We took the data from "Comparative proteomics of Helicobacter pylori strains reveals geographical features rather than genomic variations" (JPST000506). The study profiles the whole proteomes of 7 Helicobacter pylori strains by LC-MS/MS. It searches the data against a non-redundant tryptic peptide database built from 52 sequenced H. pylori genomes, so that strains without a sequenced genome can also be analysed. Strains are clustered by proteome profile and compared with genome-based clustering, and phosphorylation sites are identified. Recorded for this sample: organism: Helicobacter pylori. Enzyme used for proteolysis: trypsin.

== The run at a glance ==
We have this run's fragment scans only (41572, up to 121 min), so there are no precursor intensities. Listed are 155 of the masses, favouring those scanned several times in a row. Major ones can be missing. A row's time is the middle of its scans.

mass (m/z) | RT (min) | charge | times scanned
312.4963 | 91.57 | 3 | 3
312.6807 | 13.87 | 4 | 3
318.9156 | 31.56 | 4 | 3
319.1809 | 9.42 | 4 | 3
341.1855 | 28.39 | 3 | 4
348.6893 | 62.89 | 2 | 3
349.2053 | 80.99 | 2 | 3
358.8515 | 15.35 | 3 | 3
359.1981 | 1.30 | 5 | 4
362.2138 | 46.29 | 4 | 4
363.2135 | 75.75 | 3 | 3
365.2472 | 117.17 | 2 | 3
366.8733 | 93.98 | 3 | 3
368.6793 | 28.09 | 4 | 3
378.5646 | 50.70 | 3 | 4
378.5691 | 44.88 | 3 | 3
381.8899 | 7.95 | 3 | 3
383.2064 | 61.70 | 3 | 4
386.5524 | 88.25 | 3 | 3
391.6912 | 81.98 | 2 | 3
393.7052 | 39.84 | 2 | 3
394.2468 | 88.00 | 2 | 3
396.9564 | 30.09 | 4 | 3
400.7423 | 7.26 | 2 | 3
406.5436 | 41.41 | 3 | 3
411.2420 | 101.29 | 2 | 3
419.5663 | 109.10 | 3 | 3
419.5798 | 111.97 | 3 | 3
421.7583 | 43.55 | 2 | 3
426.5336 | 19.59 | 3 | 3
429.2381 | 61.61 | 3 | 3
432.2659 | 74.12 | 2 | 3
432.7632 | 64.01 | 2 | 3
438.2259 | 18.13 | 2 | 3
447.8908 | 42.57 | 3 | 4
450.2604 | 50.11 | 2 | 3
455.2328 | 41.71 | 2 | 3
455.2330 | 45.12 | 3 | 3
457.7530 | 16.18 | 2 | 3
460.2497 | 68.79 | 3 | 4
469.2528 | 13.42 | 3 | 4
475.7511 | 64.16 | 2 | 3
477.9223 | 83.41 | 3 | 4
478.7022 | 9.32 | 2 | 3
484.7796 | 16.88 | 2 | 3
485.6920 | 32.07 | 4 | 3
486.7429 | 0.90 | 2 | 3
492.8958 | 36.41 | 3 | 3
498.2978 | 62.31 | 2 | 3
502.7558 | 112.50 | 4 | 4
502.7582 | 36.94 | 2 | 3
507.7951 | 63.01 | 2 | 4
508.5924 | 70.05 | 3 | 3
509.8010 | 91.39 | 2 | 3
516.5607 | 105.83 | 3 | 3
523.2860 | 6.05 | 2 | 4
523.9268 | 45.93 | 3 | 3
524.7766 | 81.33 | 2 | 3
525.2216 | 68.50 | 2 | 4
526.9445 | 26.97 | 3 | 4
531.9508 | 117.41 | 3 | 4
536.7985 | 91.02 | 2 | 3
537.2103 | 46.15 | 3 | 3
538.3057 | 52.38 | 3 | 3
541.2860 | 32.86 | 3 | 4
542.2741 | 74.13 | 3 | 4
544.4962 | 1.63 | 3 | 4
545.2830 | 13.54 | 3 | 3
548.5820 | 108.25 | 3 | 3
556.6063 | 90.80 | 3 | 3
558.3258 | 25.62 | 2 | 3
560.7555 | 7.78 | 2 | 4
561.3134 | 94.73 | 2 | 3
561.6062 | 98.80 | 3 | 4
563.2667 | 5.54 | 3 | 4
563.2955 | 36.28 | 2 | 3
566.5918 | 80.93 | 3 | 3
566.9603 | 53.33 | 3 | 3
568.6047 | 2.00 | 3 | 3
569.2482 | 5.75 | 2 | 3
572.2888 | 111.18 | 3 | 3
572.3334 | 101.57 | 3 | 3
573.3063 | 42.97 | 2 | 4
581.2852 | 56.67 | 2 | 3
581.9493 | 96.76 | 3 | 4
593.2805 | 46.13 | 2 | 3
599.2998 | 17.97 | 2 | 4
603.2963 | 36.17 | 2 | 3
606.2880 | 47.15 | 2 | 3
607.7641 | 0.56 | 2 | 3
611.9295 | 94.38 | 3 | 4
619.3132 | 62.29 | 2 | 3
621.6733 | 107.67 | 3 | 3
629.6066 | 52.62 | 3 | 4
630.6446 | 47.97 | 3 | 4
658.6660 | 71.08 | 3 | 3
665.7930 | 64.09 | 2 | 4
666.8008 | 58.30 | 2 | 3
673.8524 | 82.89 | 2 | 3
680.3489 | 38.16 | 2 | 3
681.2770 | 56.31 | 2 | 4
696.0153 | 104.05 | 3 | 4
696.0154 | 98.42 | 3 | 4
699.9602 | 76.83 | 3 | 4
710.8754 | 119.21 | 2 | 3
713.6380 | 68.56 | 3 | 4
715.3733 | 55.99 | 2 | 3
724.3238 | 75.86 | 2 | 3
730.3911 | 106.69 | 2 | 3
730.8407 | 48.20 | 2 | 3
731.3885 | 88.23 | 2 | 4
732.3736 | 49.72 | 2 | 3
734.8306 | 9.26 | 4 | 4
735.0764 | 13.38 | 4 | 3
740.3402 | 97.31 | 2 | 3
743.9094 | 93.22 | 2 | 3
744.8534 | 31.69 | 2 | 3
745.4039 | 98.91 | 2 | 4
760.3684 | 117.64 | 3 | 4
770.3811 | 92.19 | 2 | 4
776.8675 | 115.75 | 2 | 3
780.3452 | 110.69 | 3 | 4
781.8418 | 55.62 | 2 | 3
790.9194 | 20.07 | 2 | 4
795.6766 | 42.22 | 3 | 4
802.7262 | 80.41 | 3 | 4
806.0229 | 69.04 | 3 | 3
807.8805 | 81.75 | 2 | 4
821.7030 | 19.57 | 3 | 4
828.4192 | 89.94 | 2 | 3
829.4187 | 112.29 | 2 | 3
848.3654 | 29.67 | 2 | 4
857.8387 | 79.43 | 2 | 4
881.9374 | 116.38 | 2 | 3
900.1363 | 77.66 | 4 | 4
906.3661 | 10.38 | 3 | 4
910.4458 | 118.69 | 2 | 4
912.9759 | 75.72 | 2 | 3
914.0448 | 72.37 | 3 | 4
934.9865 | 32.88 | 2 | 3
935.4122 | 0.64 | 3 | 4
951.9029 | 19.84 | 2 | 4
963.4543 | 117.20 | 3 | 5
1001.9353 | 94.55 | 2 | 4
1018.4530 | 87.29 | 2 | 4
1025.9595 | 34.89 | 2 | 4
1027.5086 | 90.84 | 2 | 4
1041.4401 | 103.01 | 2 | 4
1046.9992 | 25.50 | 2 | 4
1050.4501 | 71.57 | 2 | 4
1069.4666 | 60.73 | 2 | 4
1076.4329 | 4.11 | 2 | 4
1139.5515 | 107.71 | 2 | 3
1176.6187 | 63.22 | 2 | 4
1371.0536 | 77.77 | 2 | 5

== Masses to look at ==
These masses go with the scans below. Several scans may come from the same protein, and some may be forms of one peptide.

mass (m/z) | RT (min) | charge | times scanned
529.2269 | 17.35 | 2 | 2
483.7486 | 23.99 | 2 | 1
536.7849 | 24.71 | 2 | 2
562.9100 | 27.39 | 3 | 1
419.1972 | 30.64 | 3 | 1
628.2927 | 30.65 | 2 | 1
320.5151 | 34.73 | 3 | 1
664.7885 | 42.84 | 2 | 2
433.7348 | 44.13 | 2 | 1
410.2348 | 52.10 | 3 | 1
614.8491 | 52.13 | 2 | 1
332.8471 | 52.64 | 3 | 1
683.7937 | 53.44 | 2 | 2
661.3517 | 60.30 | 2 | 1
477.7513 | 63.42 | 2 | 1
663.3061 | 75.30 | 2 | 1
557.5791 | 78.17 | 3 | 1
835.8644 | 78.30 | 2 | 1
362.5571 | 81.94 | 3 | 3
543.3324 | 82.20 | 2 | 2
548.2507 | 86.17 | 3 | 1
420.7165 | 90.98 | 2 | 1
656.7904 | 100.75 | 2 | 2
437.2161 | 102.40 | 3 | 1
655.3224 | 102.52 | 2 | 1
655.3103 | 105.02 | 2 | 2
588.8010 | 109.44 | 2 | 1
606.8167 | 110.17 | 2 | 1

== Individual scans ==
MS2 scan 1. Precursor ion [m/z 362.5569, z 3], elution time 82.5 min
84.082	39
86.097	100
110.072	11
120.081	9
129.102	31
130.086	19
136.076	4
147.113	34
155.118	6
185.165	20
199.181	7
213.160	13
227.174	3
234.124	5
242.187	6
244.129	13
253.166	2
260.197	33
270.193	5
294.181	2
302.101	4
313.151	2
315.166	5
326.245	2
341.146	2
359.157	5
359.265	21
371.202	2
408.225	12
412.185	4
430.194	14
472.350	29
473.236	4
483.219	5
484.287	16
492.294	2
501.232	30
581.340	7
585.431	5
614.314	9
Identified fragments:
84.082 K-NH3 immonium
86.097 L/I immonium
129.102 y1-H2O
130.086 y1-NH3
147.113 y1
185.165 int LV-CO
199.181 int IL-CO
213.160 int LV
227.174 int IL
242.187 y2-H2O
244.129 b2
260.197 y2
302.101 int DDA
326.245 int ILV
341.146 b3-H2O
359.157 b3
359.265 y3
412.185 b4-H2O
430.194 b4
472.350 y4
473.236 a5
483.219 b5-H2O
501.232 b5
585.431 y5
614.314 b6
Proposed sequence: KDDAAILVLK
Confidence in the match: 0.99
Other contenders: none
From: Cytochrome C biogenesis protein (F7218_06870, A0A7K1P1I0)

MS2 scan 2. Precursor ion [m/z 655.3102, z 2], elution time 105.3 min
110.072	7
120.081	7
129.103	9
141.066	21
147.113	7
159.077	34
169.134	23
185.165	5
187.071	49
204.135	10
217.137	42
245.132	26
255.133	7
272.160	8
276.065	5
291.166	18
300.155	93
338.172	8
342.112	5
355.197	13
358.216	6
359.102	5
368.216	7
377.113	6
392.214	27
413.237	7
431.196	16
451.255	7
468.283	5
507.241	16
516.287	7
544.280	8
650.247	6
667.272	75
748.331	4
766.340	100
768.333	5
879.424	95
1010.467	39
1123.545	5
Identified fragments:
129.103 y1-H2O
147.113 y1
159.077 a2
187.071 b2
204.135 y2
217.137 int LM-CO
245.132 int LM
272.160 a3
276.065 int C(cam)D
291.166 y3
300.155 b3
358.216 int LML
359.102 int C(cam)DT-H2O
377.113 int C(cam)DT
392.214 y4
431.196 b4
507.241 y5
516.287 a5
544.280 b5
650.247 y6-NH3
667.272 y6
748.331 y7-H2O
766.340 y7
879.424 y8
1010.467 y9
1123.545 y10
Proposed sequence: GELMLVC(cam)DTSGK
Confidence in the match: 0.99
Other contenders: none
From: DUF177 domain-containing protein (HGK51_01040, A0ABD7CBK0)

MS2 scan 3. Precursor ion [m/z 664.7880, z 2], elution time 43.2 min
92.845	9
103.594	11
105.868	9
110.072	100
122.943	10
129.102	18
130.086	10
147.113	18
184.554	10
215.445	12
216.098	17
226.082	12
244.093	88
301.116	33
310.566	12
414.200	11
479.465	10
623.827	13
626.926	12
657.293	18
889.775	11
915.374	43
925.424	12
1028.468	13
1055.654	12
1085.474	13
Identified fragments:
129.102 y1-H2O
130.086 y1-NH3
147.113 y1
216.098 a2
226.082 b2-H2O
244.093 b2
301.116 b3
414.200 b4
657.293 y5
915.374 y7
1028.468 y8
1085.474 y9
Proposed sequence: NEGIEESEM(ox)FK
Confidence in the match: 0.99
Other contenders: none
From: Cytochrome C biogenesis protein (F7218_06870, A0A7K1P1I0)

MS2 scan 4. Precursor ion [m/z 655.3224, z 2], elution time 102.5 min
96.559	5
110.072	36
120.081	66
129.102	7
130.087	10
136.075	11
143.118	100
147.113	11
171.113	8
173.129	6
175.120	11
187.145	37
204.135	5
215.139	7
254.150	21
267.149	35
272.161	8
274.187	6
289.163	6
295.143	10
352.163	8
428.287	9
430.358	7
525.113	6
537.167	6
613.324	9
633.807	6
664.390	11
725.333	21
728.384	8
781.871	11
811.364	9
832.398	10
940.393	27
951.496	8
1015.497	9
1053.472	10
Identified fragments:
110.072 H immonium
120.081 F immonium
175.120 y1
267.149 a2
274.187 y2
295.143 b2
352.163 b3
664.390 y6-CH4SO
728.384 y6
951.496 y9-CH4SO
1015.497 y9
Proposed sequence: FFGTEGLM(ox)HVR
Confidence in the match: 0.99
Other contenders: none
From: Cytochrome C biogenesis protein (F7218_06870, A0A7K1P1I0)

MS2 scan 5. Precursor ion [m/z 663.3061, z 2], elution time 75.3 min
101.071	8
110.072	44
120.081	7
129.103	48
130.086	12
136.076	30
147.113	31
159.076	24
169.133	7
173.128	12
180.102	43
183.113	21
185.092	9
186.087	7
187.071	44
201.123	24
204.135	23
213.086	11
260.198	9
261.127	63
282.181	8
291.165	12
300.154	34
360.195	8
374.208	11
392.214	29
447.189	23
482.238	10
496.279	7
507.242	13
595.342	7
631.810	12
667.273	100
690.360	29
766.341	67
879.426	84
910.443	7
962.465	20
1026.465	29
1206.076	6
Relative to scan 2, this peptide measures about 15.99 Da heavier. Shared peaks include that scan's y1, y2, y3, y4, y5, y6, y7 and y8. Moved by the same mass: that scan's b4 to 447.189, y9 to 1026.465.
Identified fragments:
129.103 y1-H2O
130.086 y1-NH3
147.113 y1
159.076 a2
187.071 b2
204.135 y2
261.127 int LM(ox)
291.165 y3
300.154 b3
360.195 int M(ox)LV
374.208 y4-H2O
392.214 y4
447.189 b4
496.279 b5-CH4SO
507.242 y5
595.342 b6-CH4SO
667.273 y6
766.341 y7
879.426 y8
962.465 y9-CH4SO
1026.465 y9
Proposed sequence: GELM(ox)LVC(cam)DTSGK
Confidence in the match: 0.99
Other contenders: none
From: DUF177 domain-containing protein (HGK51_01040, A0ABD7CBK0)

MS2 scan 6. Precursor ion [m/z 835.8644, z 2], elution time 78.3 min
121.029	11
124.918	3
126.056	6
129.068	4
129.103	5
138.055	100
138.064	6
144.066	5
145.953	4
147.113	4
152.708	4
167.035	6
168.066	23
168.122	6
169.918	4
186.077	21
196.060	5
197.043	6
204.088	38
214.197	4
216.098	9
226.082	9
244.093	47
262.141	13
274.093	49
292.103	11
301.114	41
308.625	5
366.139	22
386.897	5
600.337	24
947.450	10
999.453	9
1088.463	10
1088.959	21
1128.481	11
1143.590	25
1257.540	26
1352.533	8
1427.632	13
Relative to scan 3, this peptide measures about 342.15 Da heavier. The peaks in common include scan 3's b2, b3 and y1. Moved by the same mass: scan 3's y5 to 999.453 (y8 here), y7 to 1257.540 (y10 here), y9 to 1427.632 (y12 here).
Identified fragments:
129.103 y1-H2O
147.113 y1
216.098 a2
226.082 b2-H2O
244.093 b2
262.141 y2
301.114 b3
999.453 y8
1128.481 y9
1257.540 y10
1427.632 y12
Proposed sequence: NEGIEESEMFKDDK
Confidence in the match: 0.99
Other contenders: none
From: Cytochrome C biogenesis protein (F7218_06870, A0A7K1P1I0)

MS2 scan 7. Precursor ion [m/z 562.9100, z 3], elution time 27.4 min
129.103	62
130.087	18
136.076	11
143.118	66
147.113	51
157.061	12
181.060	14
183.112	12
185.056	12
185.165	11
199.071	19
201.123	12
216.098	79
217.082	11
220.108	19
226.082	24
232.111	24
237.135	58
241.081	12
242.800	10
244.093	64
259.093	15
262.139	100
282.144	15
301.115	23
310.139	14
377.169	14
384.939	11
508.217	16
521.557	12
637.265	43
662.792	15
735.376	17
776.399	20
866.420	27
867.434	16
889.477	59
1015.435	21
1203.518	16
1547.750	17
Compared with scan 6, this peptide measures about 15.99 Da heavier. Recurring here: that scan's b2, b3, y1 and y2. Moved by the same mass: that scan's y8 to 1015.435.
Identified fragments:
129.103 y1-H2O
130.087 y1-NH3
147.113 y1
199.071 int ES-H2O
216.098 a2
217.082 int ES
226.082 b2-H2O
241.081 int EE-H2O
244.093 b2
259.093 int EE
262.139 y2
301.115 b3
377.169 y3
508.217 y8++
637.265 y10++
1015.435 y8
Proposed sequence: NEGIEESEM(ox)FKDDK
Confidence in the match: 0.99
Other contenders: none
From: Cytochrome C biogenesis protein (F7218_06870, A0A7K1P1I0)

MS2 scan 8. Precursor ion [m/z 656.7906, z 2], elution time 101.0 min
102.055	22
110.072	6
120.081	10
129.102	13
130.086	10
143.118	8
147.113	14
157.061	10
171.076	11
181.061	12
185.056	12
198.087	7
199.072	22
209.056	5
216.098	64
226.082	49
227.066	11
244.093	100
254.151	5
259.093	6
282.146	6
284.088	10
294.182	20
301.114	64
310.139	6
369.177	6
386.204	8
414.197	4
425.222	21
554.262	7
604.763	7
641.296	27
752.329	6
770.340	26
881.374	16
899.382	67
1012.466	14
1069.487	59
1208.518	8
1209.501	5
Relative to scan 3, this peptide measures about 15.99 Da lighter. The peaks in common include that scan's b2, b3, b4 and y1. Moved by the same mass: scan 3's y5 to 641.296, y7 to 899.382, y8 to 1012.466, y9 to 1069.487.
Identified fragments:
102.055 E immonium
120.081 F immonium
129.102 y1-H2O
130.086 y1-NH3
147.113 y1
216.098 a2
226.082 b2-H2O
227.066 b2-NH3
244.093 b2
259.093 int EE
284.088 b3-NH3
294.182 y2
301.114 b3
386.204 a4
414.197 b4
425.222 y3
554.262 y4
641.296 y5
752.329 y6-H2O
770.340 y6
881.374 y7-H2O
899.382 y7
1012.466 y8
1069.487 y9
Proposed sequence: NEGIEESEMFK
Confidence in the match: 0.99
Other contenders: none
From: Cytochrome C biogenesis protein (F7218_06870, A0A7K1P1I0)

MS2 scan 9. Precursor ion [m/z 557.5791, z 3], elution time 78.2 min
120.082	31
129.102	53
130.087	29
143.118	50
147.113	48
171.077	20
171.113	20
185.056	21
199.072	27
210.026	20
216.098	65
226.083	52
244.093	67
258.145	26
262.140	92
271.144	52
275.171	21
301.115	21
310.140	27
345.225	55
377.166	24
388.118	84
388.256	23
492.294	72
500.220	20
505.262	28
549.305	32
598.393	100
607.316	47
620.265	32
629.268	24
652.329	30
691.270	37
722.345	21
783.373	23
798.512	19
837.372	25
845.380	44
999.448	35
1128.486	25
Same neutral mass as scan 6, in a different charge state and at about the same time. The peaks in common include that scan's b2, b3, y1, y2, y8 and y9.
Identified fragments:
120.082 F immonium
129.102 y1-H2O
130.087 y1-NH3
143.118 int GI-CO
147.113 y1
171.113 int GI
216.098 a2
226.083 b2-H2O
244.093 b2
262.140 y2
301.115 b3
377.166 y3
500.220 y8++
505.262 y4
620.265 y10-H2O++
629.268 y10++
652.329 y5
783.373 y6
999.448 y8
1128.486 y9
Proposed sequence: NEGIEESEMFKDDK
Confidence in the match: 0.99
Other contenders: none
From: Cytochrome C biogenesis protein (F7218_06870, A0A7K1P1I0)

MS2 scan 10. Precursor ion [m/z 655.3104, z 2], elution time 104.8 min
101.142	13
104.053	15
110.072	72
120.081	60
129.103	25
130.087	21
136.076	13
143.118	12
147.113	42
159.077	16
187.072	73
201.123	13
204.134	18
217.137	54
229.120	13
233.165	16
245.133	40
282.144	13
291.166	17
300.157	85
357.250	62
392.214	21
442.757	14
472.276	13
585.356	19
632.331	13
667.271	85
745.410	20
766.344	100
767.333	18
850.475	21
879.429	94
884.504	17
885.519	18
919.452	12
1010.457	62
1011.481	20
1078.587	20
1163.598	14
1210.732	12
The same precursor as scan 2. Recurring here: scan 2's y1, y2, y3, y4, y6, y7, y8 and y9.
Identified fragments:
104.053 M immonium
129.103 y1-H2O
130.087 y1-NH3
147.113 y1
159.077 a2
187.072 b2
204.134 y2
217.137 int LM-CO
245.133 int LM
282.144 b3-H2O
291.166 y3
300.157 b3
392.214 y4
667.271 y6
766.344 y7
879.429 y8
1010.457 y9
Proposed sequence: GELMLVC(cam)DTSGK
Confidence in the match: 0.99
Other contenders: none
From: DUF177 domain-containing protein (HGK51_01040, A0ABD7CBK0)

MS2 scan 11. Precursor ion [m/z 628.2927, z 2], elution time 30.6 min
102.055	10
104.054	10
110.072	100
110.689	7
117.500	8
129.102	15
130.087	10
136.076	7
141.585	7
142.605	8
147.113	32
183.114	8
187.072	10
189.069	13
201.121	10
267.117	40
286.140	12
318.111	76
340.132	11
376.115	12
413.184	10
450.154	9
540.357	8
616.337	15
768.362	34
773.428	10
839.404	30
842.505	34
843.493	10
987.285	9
Identified fragments:
102.055 E immonium
104.054 M immonium
110.072 H immonium
129.102 y1-H2O
130.087 y1-NH3
136.076 Y immonium
147.113 y1
187.072 int GE
189.069 b2
286.140 int GEV
318.111 b3
768.362 y6
839.404 y7
Proposed sequence: MGEVASYYAHK
Confidence in the match: 0.99
Other contenders: none
From: UDP-N-acetylmuramoyl-L-alanyl-D-glutamate--2,6-diaminopimelate ligase (murE, A0ABD7CEY3)

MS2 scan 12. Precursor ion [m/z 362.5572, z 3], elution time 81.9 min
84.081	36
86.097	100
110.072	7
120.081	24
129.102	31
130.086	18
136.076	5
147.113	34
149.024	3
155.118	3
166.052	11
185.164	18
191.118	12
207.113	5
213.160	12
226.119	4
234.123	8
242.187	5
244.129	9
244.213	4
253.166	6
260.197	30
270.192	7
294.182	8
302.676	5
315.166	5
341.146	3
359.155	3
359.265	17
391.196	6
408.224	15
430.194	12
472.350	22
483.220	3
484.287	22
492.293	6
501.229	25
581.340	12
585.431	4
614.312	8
The same precursor as scan 1. Recurring here: that scan's b4, b5, b6, y1, y2, y3, y4 and y5.
Identified fragments:
84.081 K-NH3 immonium
86.097 L/I immonium
129.102 y1-H2O
130.086 y1-NH3
147.113 y1
185.164 int LV-CO
213.160 int LV
226.119 b2-H2O
242.187 y2-H2O
244.129 b2
260.197 y2
341.146 b3-H2O
359.155 b3
359.265 y3
430.194 b4
472.350 y4
483.220 b5-H2O
501.229 b5
585.431 y5
614.312 b6
Proposed sequence: KDDAAILVLK
Confidence in the match: 0.99
Other contenders: none
From: Cytochrome C biogenesis protein (F7218_06870, A0A7K1P1I0)

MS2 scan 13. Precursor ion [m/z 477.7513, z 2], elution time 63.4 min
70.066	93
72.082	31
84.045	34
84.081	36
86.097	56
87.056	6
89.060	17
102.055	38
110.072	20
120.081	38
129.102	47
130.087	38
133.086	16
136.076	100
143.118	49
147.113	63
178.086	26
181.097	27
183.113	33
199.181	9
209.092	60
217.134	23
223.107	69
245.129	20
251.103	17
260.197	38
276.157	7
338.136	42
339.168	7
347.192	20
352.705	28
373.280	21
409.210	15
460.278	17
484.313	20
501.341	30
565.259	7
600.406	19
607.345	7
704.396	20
Identified fragments:
70.066 P immonium
84.045 E-H2O immonium
84.081 K-NH3 immonium
86.097 L/I immonium
102.055 E immonium
120.081 F immonium
129.102 y1-H2O
130.087 y1-NH3
136.076 Y immonium
147.113 y1
217.134 int PF-CO
223.107 a2
245.129 int PF
251.103 b2
276.157 y2
347.192 y3
352.705 y6++
460.278 y4
607.345 y5
704.396 y6
Proposed sequence: YSPFIAEK
Confidence in the match: 0.99
Other contenders: none
From: UDP-N-acetylmuramoyl-L-alanyl-D-glutamate--2,6-diaminopimelate ligase (murE, A0ABD7CEY3)

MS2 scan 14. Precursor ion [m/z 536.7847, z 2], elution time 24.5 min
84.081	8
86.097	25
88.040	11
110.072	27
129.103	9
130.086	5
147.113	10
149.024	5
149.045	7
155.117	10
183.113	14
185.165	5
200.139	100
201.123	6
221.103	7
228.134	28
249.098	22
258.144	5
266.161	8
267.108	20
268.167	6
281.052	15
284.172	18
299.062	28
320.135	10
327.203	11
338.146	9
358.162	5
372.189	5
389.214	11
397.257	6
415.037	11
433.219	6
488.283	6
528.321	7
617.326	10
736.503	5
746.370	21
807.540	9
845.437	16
Identified fragments:
84.081 K-NH3 immonium
86.097 L/I immonium
129.103 y1-H2O
130.086 y1-NH3
147.113 y1
200.139 a2
228.134 b2
258.144 y2-NH3
327.203 b3
358.162 int VEE
372.189 y3-NH3
389.214 y3
488.283 y4
617.326 y5
746.370 y6
845.437 y7
Proposed sequence: NLVEEVNQK
Confidence in the match: 0.99
Other contenders: none
From: Cytochrome C biogenesis protein (F7218_06870, A0A7K1P1I0)

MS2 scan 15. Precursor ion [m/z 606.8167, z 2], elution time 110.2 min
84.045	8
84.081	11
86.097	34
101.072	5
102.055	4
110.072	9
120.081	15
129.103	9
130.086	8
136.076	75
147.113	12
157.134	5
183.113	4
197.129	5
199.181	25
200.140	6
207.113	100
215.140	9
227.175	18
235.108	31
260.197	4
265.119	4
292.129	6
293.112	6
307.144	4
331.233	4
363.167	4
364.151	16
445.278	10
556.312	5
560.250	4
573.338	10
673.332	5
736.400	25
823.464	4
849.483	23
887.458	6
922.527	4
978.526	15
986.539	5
Identified fragments:
84.045 E-H2O immonium
84.081 K-NH3 immonium
86.097 L/I immonium
101.072 Q immonium
102.055 E immonium
129.103 y1-H2O
130.086 y1-NH3
136.076 Y immonium
147.113 y1
207.113 a2
235.108 b2
260.197 y2
265.119 int YE-CO
292.129 int YQ
293.112 int YE
331.233 y3
364.151 b3
445.278 y4
556.312 y5-NH3
573.338 y5
736.400 y6
849.483 y7
978.526 y8
Proposed sequence: AYELYQNALK
Confidence in the match: 0.99
Other contenders: none
From: DNA 3'-5' helicase (uvrD, A0A7K1NZJ7)

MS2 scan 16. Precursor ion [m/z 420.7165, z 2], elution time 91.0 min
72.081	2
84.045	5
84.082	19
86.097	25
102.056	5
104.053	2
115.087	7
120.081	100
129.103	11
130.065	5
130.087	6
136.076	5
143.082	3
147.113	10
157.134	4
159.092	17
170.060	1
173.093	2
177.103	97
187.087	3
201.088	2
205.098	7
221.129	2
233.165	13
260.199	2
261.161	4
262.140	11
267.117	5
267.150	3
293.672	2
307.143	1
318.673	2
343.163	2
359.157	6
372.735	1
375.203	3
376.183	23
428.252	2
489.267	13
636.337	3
Identified fragments:
84.082 K-NH3 immonium
86.097 L/I immonium
120.081 F immonium
129.103 y1-H2O
130.087 y1-NH3
147.113 y1
177.103 a2
187.087 b2-H2O
205.098 b2
233.165 int FI-CO
261.161 int FI
262.140 y2
318.673 y5++
343.163 int IND
359.157 y3-NH3
375.203 int FIN
376.183 y3
489.267 y4
636.337 y5
Proposed sequence: GFFINDK
Confidence in the match: 0.99
Other contenders: none
From: UDP-N-acetylmuramoyl-L-alanyl-D-glutamate--2,6-diaminopimelate ligase (murE, A0ABD7CEY3)

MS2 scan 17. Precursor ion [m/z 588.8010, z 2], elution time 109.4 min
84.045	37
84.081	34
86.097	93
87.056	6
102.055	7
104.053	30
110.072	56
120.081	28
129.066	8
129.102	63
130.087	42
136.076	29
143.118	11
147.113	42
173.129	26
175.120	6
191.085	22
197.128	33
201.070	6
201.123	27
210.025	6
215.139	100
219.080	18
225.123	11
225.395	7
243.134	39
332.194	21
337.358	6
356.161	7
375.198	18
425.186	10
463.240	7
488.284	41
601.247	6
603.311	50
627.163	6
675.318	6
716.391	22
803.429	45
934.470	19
Identified fragments:
84.045 E-H2O immonium
84.081 K-NH3 immonium
86.097 L/I immonium
102.055 a1
104.053 M immonium
129.102 y1-H2O
130.087 y1-NH3
147.113 y1
173.129 int SL-CO
191.085 int MS-CO
201.070 int MS-H2O
201.123 int SL
215.139 a2
219.080 int MS
225.123 b2-H2O
243.134 b2
332.194 y3
356.161 b3-H2O
488.284 y5
603.311 y6
716.391 y7
803.429 y8
934.470 y9
Proposed sequence: ELMSLDGVGQK
Confidence in the match: 0.99
Other contenders: none
From: Endonuclease III (nth, A0AAN1K0L1)

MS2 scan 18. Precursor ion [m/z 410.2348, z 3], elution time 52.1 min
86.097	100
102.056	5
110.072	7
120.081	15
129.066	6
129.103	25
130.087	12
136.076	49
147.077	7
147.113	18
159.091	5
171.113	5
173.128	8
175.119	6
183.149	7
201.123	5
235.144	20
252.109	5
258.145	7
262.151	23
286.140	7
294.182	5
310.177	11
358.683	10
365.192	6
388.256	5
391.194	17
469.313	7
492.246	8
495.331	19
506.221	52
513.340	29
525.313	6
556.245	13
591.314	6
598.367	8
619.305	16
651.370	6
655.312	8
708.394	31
Identified fragments:
86.097 L/I immonium
102.056 E immonium
171.113 int IG
175.119 y1
262.151 y2
358.683 y6++
391.194 y3
495.331 b5-H2O
506.221 y4
513.340 b5
619.305 y5
Proposed sequence: KLIGTPLDESR
Confidence in the match: 0.99
Other contenders: none
From: Cytochrome C biogenesis protein (F7218_06870, A0A7K1P1I0)

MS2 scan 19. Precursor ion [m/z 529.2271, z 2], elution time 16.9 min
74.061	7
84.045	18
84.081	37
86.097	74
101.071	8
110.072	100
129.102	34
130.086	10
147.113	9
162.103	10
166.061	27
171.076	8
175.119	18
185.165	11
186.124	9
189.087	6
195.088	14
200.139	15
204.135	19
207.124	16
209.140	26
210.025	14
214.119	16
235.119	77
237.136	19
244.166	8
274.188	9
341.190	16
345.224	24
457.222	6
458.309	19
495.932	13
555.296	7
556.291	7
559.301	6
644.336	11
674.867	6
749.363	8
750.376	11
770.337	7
Identified fragments:
84.045 E-H2O immonium
84.081 K-NH3 immonium
129.102 y1-H2O
130.086 y1-NH3
147.113 y1
189.087 a2
Proposed sequence: SEESEYWK
Confidence in the match: 0.40
Other contenders: none of these (0.60)
From: Uncharacterized protein (BB413_00365, A0A2A6XHM9), if the peptide is right

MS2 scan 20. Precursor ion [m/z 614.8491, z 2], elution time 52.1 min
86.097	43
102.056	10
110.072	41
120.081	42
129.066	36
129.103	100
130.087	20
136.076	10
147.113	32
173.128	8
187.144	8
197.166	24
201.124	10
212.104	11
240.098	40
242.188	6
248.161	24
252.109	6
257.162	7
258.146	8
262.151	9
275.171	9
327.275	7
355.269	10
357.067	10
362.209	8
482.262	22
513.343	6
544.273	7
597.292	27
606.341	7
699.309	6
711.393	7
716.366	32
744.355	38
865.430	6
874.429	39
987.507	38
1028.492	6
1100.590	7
Identified fragments:
86.097 L/I immonium
102.056 E immonium
242.188 b2
262.151 y2
327.275 a3
355.269 b3
513.343 b5
606.341 prec-NH3++
716.366 y6
874.429 y8
987.507 y9
1100.590 y10
Proposed sequence: KLIGTPLDESR
Confidence in the match: 0.99
Other contenders: none
From: Cytochrome C biogenesis protein (F7218_06870, A0A7K1P1I0)

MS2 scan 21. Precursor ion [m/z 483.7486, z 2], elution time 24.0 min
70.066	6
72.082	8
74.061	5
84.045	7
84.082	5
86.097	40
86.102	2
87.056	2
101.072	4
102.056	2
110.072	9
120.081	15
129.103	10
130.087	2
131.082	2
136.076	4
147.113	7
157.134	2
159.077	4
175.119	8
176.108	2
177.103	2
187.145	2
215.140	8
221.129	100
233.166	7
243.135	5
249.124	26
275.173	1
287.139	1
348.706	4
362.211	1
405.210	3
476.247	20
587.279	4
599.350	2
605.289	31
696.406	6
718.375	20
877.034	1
Identified fragments:
74.061 a1
84.045 E-H2O immonium
86.097 L/I immonium
102.056 E immonium
120.081 F immonium
175.119 y1
215.140 int IE-CO
221.129 a2
243.135 int IE
249.124 b2
362.211 b3
405.210 y3
476.247 y4
587.279 y5-H2O
605.289 y5
718.375 y6
Proposed sequence: TFIEATER
Confidence in the match: 0.99
Other contenders: none
From: Jhp0562-like protein (H6VYU7)

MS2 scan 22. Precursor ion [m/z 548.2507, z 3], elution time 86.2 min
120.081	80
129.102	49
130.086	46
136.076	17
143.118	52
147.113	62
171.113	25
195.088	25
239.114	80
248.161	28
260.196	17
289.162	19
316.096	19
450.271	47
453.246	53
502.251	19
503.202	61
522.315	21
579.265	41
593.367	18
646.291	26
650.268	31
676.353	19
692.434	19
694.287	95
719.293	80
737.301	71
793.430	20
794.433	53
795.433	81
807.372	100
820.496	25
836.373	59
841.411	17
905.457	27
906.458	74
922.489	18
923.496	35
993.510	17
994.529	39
Identified fragments:
120.081 F immonium
129.102 y1-H2O
130.086 y1-NH3
147.113 y1
248.161 y2
503.202 b4
579.265 y5
650.268 b5
694.287 y6
719.293 b6-H2O
737.301 b6
807.372 y7
836.373 b7
Proposed sequence: RAC(cam)DFSVLDSDETK
Confidence in the match: 0.99
Other contenders: none
From: DNA 3'-5' helicase (uvrD, A0A7K1NZJ7)

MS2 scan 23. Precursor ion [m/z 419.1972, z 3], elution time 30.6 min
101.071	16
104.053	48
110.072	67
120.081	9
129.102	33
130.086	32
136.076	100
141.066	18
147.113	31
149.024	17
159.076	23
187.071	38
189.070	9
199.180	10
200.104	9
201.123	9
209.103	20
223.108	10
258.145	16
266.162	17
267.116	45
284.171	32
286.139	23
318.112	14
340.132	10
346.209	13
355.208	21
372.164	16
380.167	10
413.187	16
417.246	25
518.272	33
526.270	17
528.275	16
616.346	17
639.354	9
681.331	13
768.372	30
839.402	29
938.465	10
The same neutral mass as scan 11, at another charge and at about the same time. Shared peaks include that scan's b2, b3, y1, y6 and y7.
Identified fragments:
104.053 M immonium
110.072 H immonium
129.102 y1-H2O
130.086 y1-NH3
136.076 Y immonium
141.066 int AS-H2O
147.113 y1
159.076 int AS
187.071 int GE
189.070 b2
209.103 int AH
258.145 int VAS
266.162 y2-H2O
284.171 y2
286.139 int GEV
318.112 b3
355.208 y3
372.164 int YAH
413.187 prec-H2O+++
518.272 y4
681.331 y5
768.372 y6
839.402 y7
938.465 y8
Proposed sequence: MGEVASYYAHK
Confidence in the match: 0.99
Other contenders: none
From: UDP-N-acetylmuramoyl-L-alanyl-D-glutamate--2,6-diaminopimelate ligase (murE, A0ABD7CEY3)

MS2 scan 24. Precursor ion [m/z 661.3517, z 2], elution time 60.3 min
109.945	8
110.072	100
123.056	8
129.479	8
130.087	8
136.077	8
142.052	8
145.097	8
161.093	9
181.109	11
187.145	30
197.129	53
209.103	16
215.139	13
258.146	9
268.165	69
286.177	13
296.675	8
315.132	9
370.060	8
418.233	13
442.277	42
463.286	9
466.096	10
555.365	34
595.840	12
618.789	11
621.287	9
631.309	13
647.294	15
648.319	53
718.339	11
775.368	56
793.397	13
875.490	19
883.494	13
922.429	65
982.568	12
Identified fragments:
130.087 y1-NH3
187.145 a2
197.129 b2-H2O
215.139 b2
268.165 b3-H2O
286.177 b3
418.233 y3
647.294 y6
718.339 y7
775.368 y8
922.429 y9
Proposed sequence: ITALFGAGGDRDK at M+1
Confidence in the match: 0.99
Other contenders: none
From: UDP-N-acetylmuramoyl-L-alanyl-D-glutamate--2,6-diaminopimelate ligase (murE, A0ABD7CEY3)

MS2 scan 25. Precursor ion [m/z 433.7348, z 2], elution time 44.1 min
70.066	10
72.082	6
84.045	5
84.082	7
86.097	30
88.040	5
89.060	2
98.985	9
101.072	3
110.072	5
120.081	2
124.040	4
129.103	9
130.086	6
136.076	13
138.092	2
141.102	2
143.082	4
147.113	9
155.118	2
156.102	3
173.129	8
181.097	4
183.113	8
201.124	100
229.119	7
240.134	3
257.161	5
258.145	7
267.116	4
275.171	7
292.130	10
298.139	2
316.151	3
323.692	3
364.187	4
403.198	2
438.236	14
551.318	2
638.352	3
Identified fragments:
84.045 Q-NH3 immonium
84.082 K-NH3 immonium
86.097 L/I immonium
88.040 a1
101.072 Q immonium
129.103 y1-H2O
130.086 y1-NH3
136.076 Y immonium
147.113 y1
201.124 a2
229.119 b2
257.161 y2-H2O
258.145 y2-NH3
275.171 y2
292.130 int YQ
298.139 b3-H2O
316.151 b3
364.187 int SIY
438.236 y3
551.318 y4
638.352 y5
Proposed sequence: DLSIYQK
Confidence in the match: 0.99
Other contenders: none
From: Cytochrome C biogenesis protein (F7218_06870, A0A7K1P1I0)

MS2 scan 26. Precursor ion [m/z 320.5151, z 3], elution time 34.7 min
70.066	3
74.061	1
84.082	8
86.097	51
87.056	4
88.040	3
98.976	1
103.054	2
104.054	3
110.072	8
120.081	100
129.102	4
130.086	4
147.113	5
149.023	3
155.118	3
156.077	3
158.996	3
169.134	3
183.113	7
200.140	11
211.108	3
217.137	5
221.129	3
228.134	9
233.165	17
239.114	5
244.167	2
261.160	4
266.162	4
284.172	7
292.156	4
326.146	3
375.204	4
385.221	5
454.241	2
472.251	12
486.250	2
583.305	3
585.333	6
Identified fragments:
74.061 y1++
84.082 K-NH3 immonium
86.097 L/I immonium
87.056 N immonium
110.072 H immonium
120.081 F immonium
129.102 y1-H2O
130.086 y1-NH3
147.113 y1
200.140 int LN-CO
228.134 int LN
233.165 a2
239.114 int TH
261.160 b2
266.162 y2-H2O
284.172 y2
326.146 int STH
375.204 b3
385.221 y3
454.241 y4-H2O
472.251 y4
585.333 y5
Proposed sequence: FLNLSTHK
Confidence in the match: 0.99
Other contenders: none
From: Jhp0562-like protein (H6VYU7)

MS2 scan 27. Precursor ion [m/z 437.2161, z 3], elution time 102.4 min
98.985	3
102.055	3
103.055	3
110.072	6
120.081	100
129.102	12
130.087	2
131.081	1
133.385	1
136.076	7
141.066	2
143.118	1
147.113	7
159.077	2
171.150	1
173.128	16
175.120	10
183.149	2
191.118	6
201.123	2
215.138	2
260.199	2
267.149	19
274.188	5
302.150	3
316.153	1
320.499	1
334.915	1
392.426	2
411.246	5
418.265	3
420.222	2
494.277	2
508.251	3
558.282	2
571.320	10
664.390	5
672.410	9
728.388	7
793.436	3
The same neutral mass as scan 4, in a different charge state and at about the same time. Shared peaks include scan 4's y1, y2 and y6.
Identified fragments:
102.055 E immonium
110.072 H immonium
120.081 F immonium
131.081 int GT-CO
141.066 int GT-H2O
159.077 int GT
175.120 y1
267.149 a2
274.188 y2
411.246 y3
508.251 y9++
558.282 y4
664.390 y6-CH4SO
728.388 y6
793.436 y7-CH4SO
Proposed sequence: FFGTEGLM(ox)HVR
Confidence in the match: 0.99
Other contenders: none
From: Cytochrome C biogenesis protein (F7218_06870, A0A7K1P1I0)

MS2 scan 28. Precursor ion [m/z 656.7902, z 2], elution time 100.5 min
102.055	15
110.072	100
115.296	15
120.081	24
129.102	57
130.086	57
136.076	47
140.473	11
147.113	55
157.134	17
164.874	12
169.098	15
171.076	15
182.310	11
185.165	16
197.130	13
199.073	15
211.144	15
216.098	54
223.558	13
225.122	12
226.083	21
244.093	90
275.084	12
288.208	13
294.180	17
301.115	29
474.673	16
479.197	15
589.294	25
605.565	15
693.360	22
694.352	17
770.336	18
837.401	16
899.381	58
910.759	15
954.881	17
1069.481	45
The same precursor as scan 8. Recurring here: scan 8's b2, b3, y1, y2, y6, y7 and y9.
Identified fragments:
102.055 E immonium
120.081 F immonium
129.102 y1-H2O
130.086 y1-NH3
147.113 y1
216.098 a2
226.083 b2-H2O
244.093 b2
294.180 y2
301.115 b3
770.336 y6
899.381 y7
1069.481 y9
Proposed sequence: NEGIEESEMFK
Confidence in the match: 0.99
Other contenders: none
From: Cytochrome C biogenesis protein (F7218_06870, A0A7K1P1I0)

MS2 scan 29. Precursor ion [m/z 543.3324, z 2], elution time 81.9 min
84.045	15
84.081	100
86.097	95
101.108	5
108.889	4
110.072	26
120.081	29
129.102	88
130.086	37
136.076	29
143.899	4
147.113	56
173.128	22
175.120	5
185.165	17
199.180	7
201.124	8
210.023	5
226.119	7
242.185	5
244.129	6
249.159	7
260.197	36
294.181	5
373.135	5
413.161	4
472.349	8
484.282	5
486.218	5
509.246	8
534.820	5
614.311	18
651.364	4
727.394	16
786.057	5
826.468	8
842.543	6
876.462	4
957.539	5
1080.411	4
The same neutral mass as scan 12, in a different charge state and at about the same time. Shared peaks include that scan's b2, b6, y1, y2 and y4.
Identified fragments:
84.081 K-NH3 immonium
86.097 L/I immonium
101.108 a1
129.102 y1-H2O
130.086 y1-NH3
147.113 y1
226.119 b2-H2O
242.185 y2-H2O
244.129 b2
260.197 y2
373.135 int DDAA
413.161 b4-NH3
472.349 y4
534.820 prec-NH3++
614.311 b6
727.394 b7
826.468 b8
842.543 y8
Proposed sequence: KDDAAILVLK
Confidence in the match: 0.99
Other contenders: none
From: Cytochrome C biogenesis protein (F7218_06870, A0A7K1P1I0)

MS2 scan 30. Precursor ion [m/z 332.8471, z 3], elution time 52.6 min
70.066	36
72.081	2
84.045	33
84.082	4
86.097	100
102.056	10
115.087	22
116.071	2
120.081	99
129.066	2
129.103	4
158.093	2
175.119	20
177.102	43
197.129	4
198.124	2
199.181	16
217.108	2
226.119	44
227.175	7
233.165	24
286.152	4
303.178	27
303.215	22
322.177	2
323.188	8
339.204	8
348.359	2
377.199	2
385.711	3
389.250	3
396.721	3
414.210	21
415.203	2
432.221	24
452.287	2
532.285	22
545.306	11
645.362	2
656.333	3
Relative to scan 16, the neutral mass is about 156.10 Da heavier. Shifted by that mass, divided by the ion's charge: that scan's y1 to 303.215 (y2 here), y3 to 532.285 (y4 here), y4 to 645.362 (y5 here), y5++ to 396.721 (y6++ here).
Identified fragments:
84.082 K-NH3 immonium
86.097 L/I immonium
120.081 F immonium
158.093 y1-NH3
175.119 y1
177.102 a2
303.215 y2
323.188 y5++
396.721 y6++
532.285 y4
645.362 y5
Proposed sequence: GFFINDKR
Confidence in the match: 0.98
Other contenders: none
From: UDP-N-acetylmuramoyl-L-alanyl-D-glutamate--2,6-diaminopimelate ligase (murE, A0ABD7CEY3)

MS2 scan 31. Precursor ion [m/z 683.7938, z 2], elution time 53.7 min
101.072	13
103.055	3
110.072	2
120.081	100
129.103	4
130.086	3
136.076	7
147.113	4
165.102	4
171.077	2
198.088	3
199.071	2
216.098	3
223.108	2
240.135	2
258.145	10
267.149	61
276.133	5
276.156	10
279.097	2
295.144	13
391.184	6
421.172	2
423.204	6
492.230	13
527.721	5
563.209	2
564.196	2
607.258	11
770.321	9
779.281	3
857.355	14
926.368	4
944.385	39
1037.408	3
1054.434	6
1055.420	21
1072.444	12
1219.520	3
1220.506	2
Identified fragments:
101.072 Q immonium
120.081 F immonium
129.103 y1-H2O
130.086 y1-NH3
136.076 Y immonium
147.113 y1
198.088 int QS-H2O
216.098 int QS
258.145 y2-H2O
267.149 a2
276.133 int FQ
276.156 y2
279.097 int YD
295.144 b2
391.184 y3
423.204 b3
492.230 y4
527.721 y9-H2O++
607.258 y5
770.321 y6
857.355 y7
926.368 y8-H2O
944.385 y8
1054.434 y9-H2O
1055.420 y9-NH3
1072.444 y9
1219.520 y10
Proposed sequence: FFQSSYDTDEK
Confidence in the match: 0.99
Other contenders: none
From: Cytochrome C biogenesis protein (F7218_06870, A0A7K1P1I0)

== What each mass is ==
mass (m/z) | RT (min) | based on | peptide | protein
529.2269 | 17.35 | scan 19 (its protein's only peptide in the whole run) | SEESEYWK (only a guess) | Uncharacterized protein (A0A2A6XHM9), if the peptide is right (rests on one peptide)
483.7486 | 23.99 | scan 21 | TFIEATER | Jhp0562-like protein (H6VYU7)
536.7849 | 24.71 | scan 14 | NLVEEVNQK | Cytochrome C biogenesis protein (A0A7K1P1I0)
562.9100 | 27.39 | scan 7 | NEGIEESEM(ox)FKDDK | Cytochrome C biogenesis protein (A0A7K1P1I0)
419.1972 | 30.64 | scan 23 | MGEVASYYAHK | murE
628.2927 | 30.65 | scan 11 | MGEVASYYAHK | murE
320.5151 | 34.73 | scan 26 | FLNLSTHK | Jhp0562-like protein (H6VYU7)
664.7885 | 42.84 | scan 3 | NEGIEESEM(ox)FK | Cytochrome C biogenesis protein (A0A7K1P1I0)
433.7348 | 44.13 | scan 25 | DLSIYQK | Cytochrome C biogenesis protein (A0A7K1P1I0)
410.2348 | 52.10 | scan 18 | KLIGTPLDESR | Cytochrome C biogenesis protein (A0A7K1P1I0)
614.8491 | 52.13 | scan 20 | KLIGTPLDESR | Cytochrome C biogenesis protein (A0A7K1P1I0)
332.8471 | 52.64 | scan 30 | GFFINDKR | murE
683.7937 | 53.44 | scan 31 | FFQSSYDTDEK | Cytochrome C biogenesis protein (A0A7K1P1I0)
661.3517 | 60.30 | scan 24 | ITALFGAGGDRDK at M+1 | murE
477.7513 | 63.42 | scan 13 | YSPFIAEK | murE
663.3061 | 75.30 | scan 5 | GELM(ox)LVC(cam)DTSGK | DUF177 domain-containing protein (A0ABD7CBK0)
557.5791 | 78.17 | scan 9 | NEGIEESEMFKDDK | Cytochrome C biogenesis protein (A0A7K1P1I0)
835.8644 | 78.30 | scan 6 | NEGIEESEMFKDDK | Cytochrome C biogenesis protein (A0A7K1P1I0)
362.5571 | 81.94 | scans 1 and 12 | KDDAAILVLK | Cytochrome C biogenesis protein (A0A7K1P1I0)
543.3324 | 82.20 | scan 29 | KDDAAILVLK | Cytochrome C biogenesis protein (A0A7K1P1I0)
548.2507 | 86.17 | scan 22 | RAC(cam)DFSVLDSDETK | uvrD
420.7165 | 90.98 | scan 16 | GFFINDK | murE
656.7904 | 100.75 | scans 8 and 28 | NEGIEESEMFK | Cytochrome C biogenesis protein (A0A7K1P1I0)
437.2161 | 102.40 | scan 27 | FFGTEGLM(ox)HVR | Cytochrome C biogenesis protein (A0A7K1P1I0)
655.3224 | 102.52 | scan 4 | FFGTEGLM(ox)HVR | Cytochrome C biogenesis protein (A0A7K1P1I0)
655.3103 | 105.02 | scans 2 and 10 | GELMLVC(cam)DTSGK | DUF177 domain-containing protein (A0ABD7CBK0)
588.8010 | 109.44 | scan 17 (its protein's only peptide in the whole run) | ELMSLDGVGQK | nth (rests on one peptide)
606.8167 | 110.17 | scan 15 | AYELYQNALK | uvrD

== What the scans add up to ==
- Scans 1, 3, 4, 6, 7, 8, 9, 12, 14, 18, 20, 25, 27, 28, 29 and 31: 8 peptides of Cytochrome C biogenesis protein (F7218_06870, A0A7K1P1I0). These scans cover residues 101-111, 177-186, 204-217, 284-294, 478-488, 504-512 and 601-607 of its 936 residues.
- Scans 11, 13, 16, 23, 24 and 30: 5 peptides of UDP-N-acetylmuramoyl-L-alanyl-D-glutamate--2,6-diaminopimelate ligase (murE, A0ABD7CEY3). These scans cover residues 42-49, 103-110, 330-342 and 348-358 of its 447 residues.
- Scans 15 and 22: 2 peptides of DNA 3'-5' helicase (uvrD, A0A7K1NZJ7). These scans cover residues 110-123 and 158-167 of its 682 residues.
- Scans 21 and 26: 2 peptides of Jhp0562-like protein (H6VYU7). These scans cover residues 176-183 and 232-239 of its 330 residues.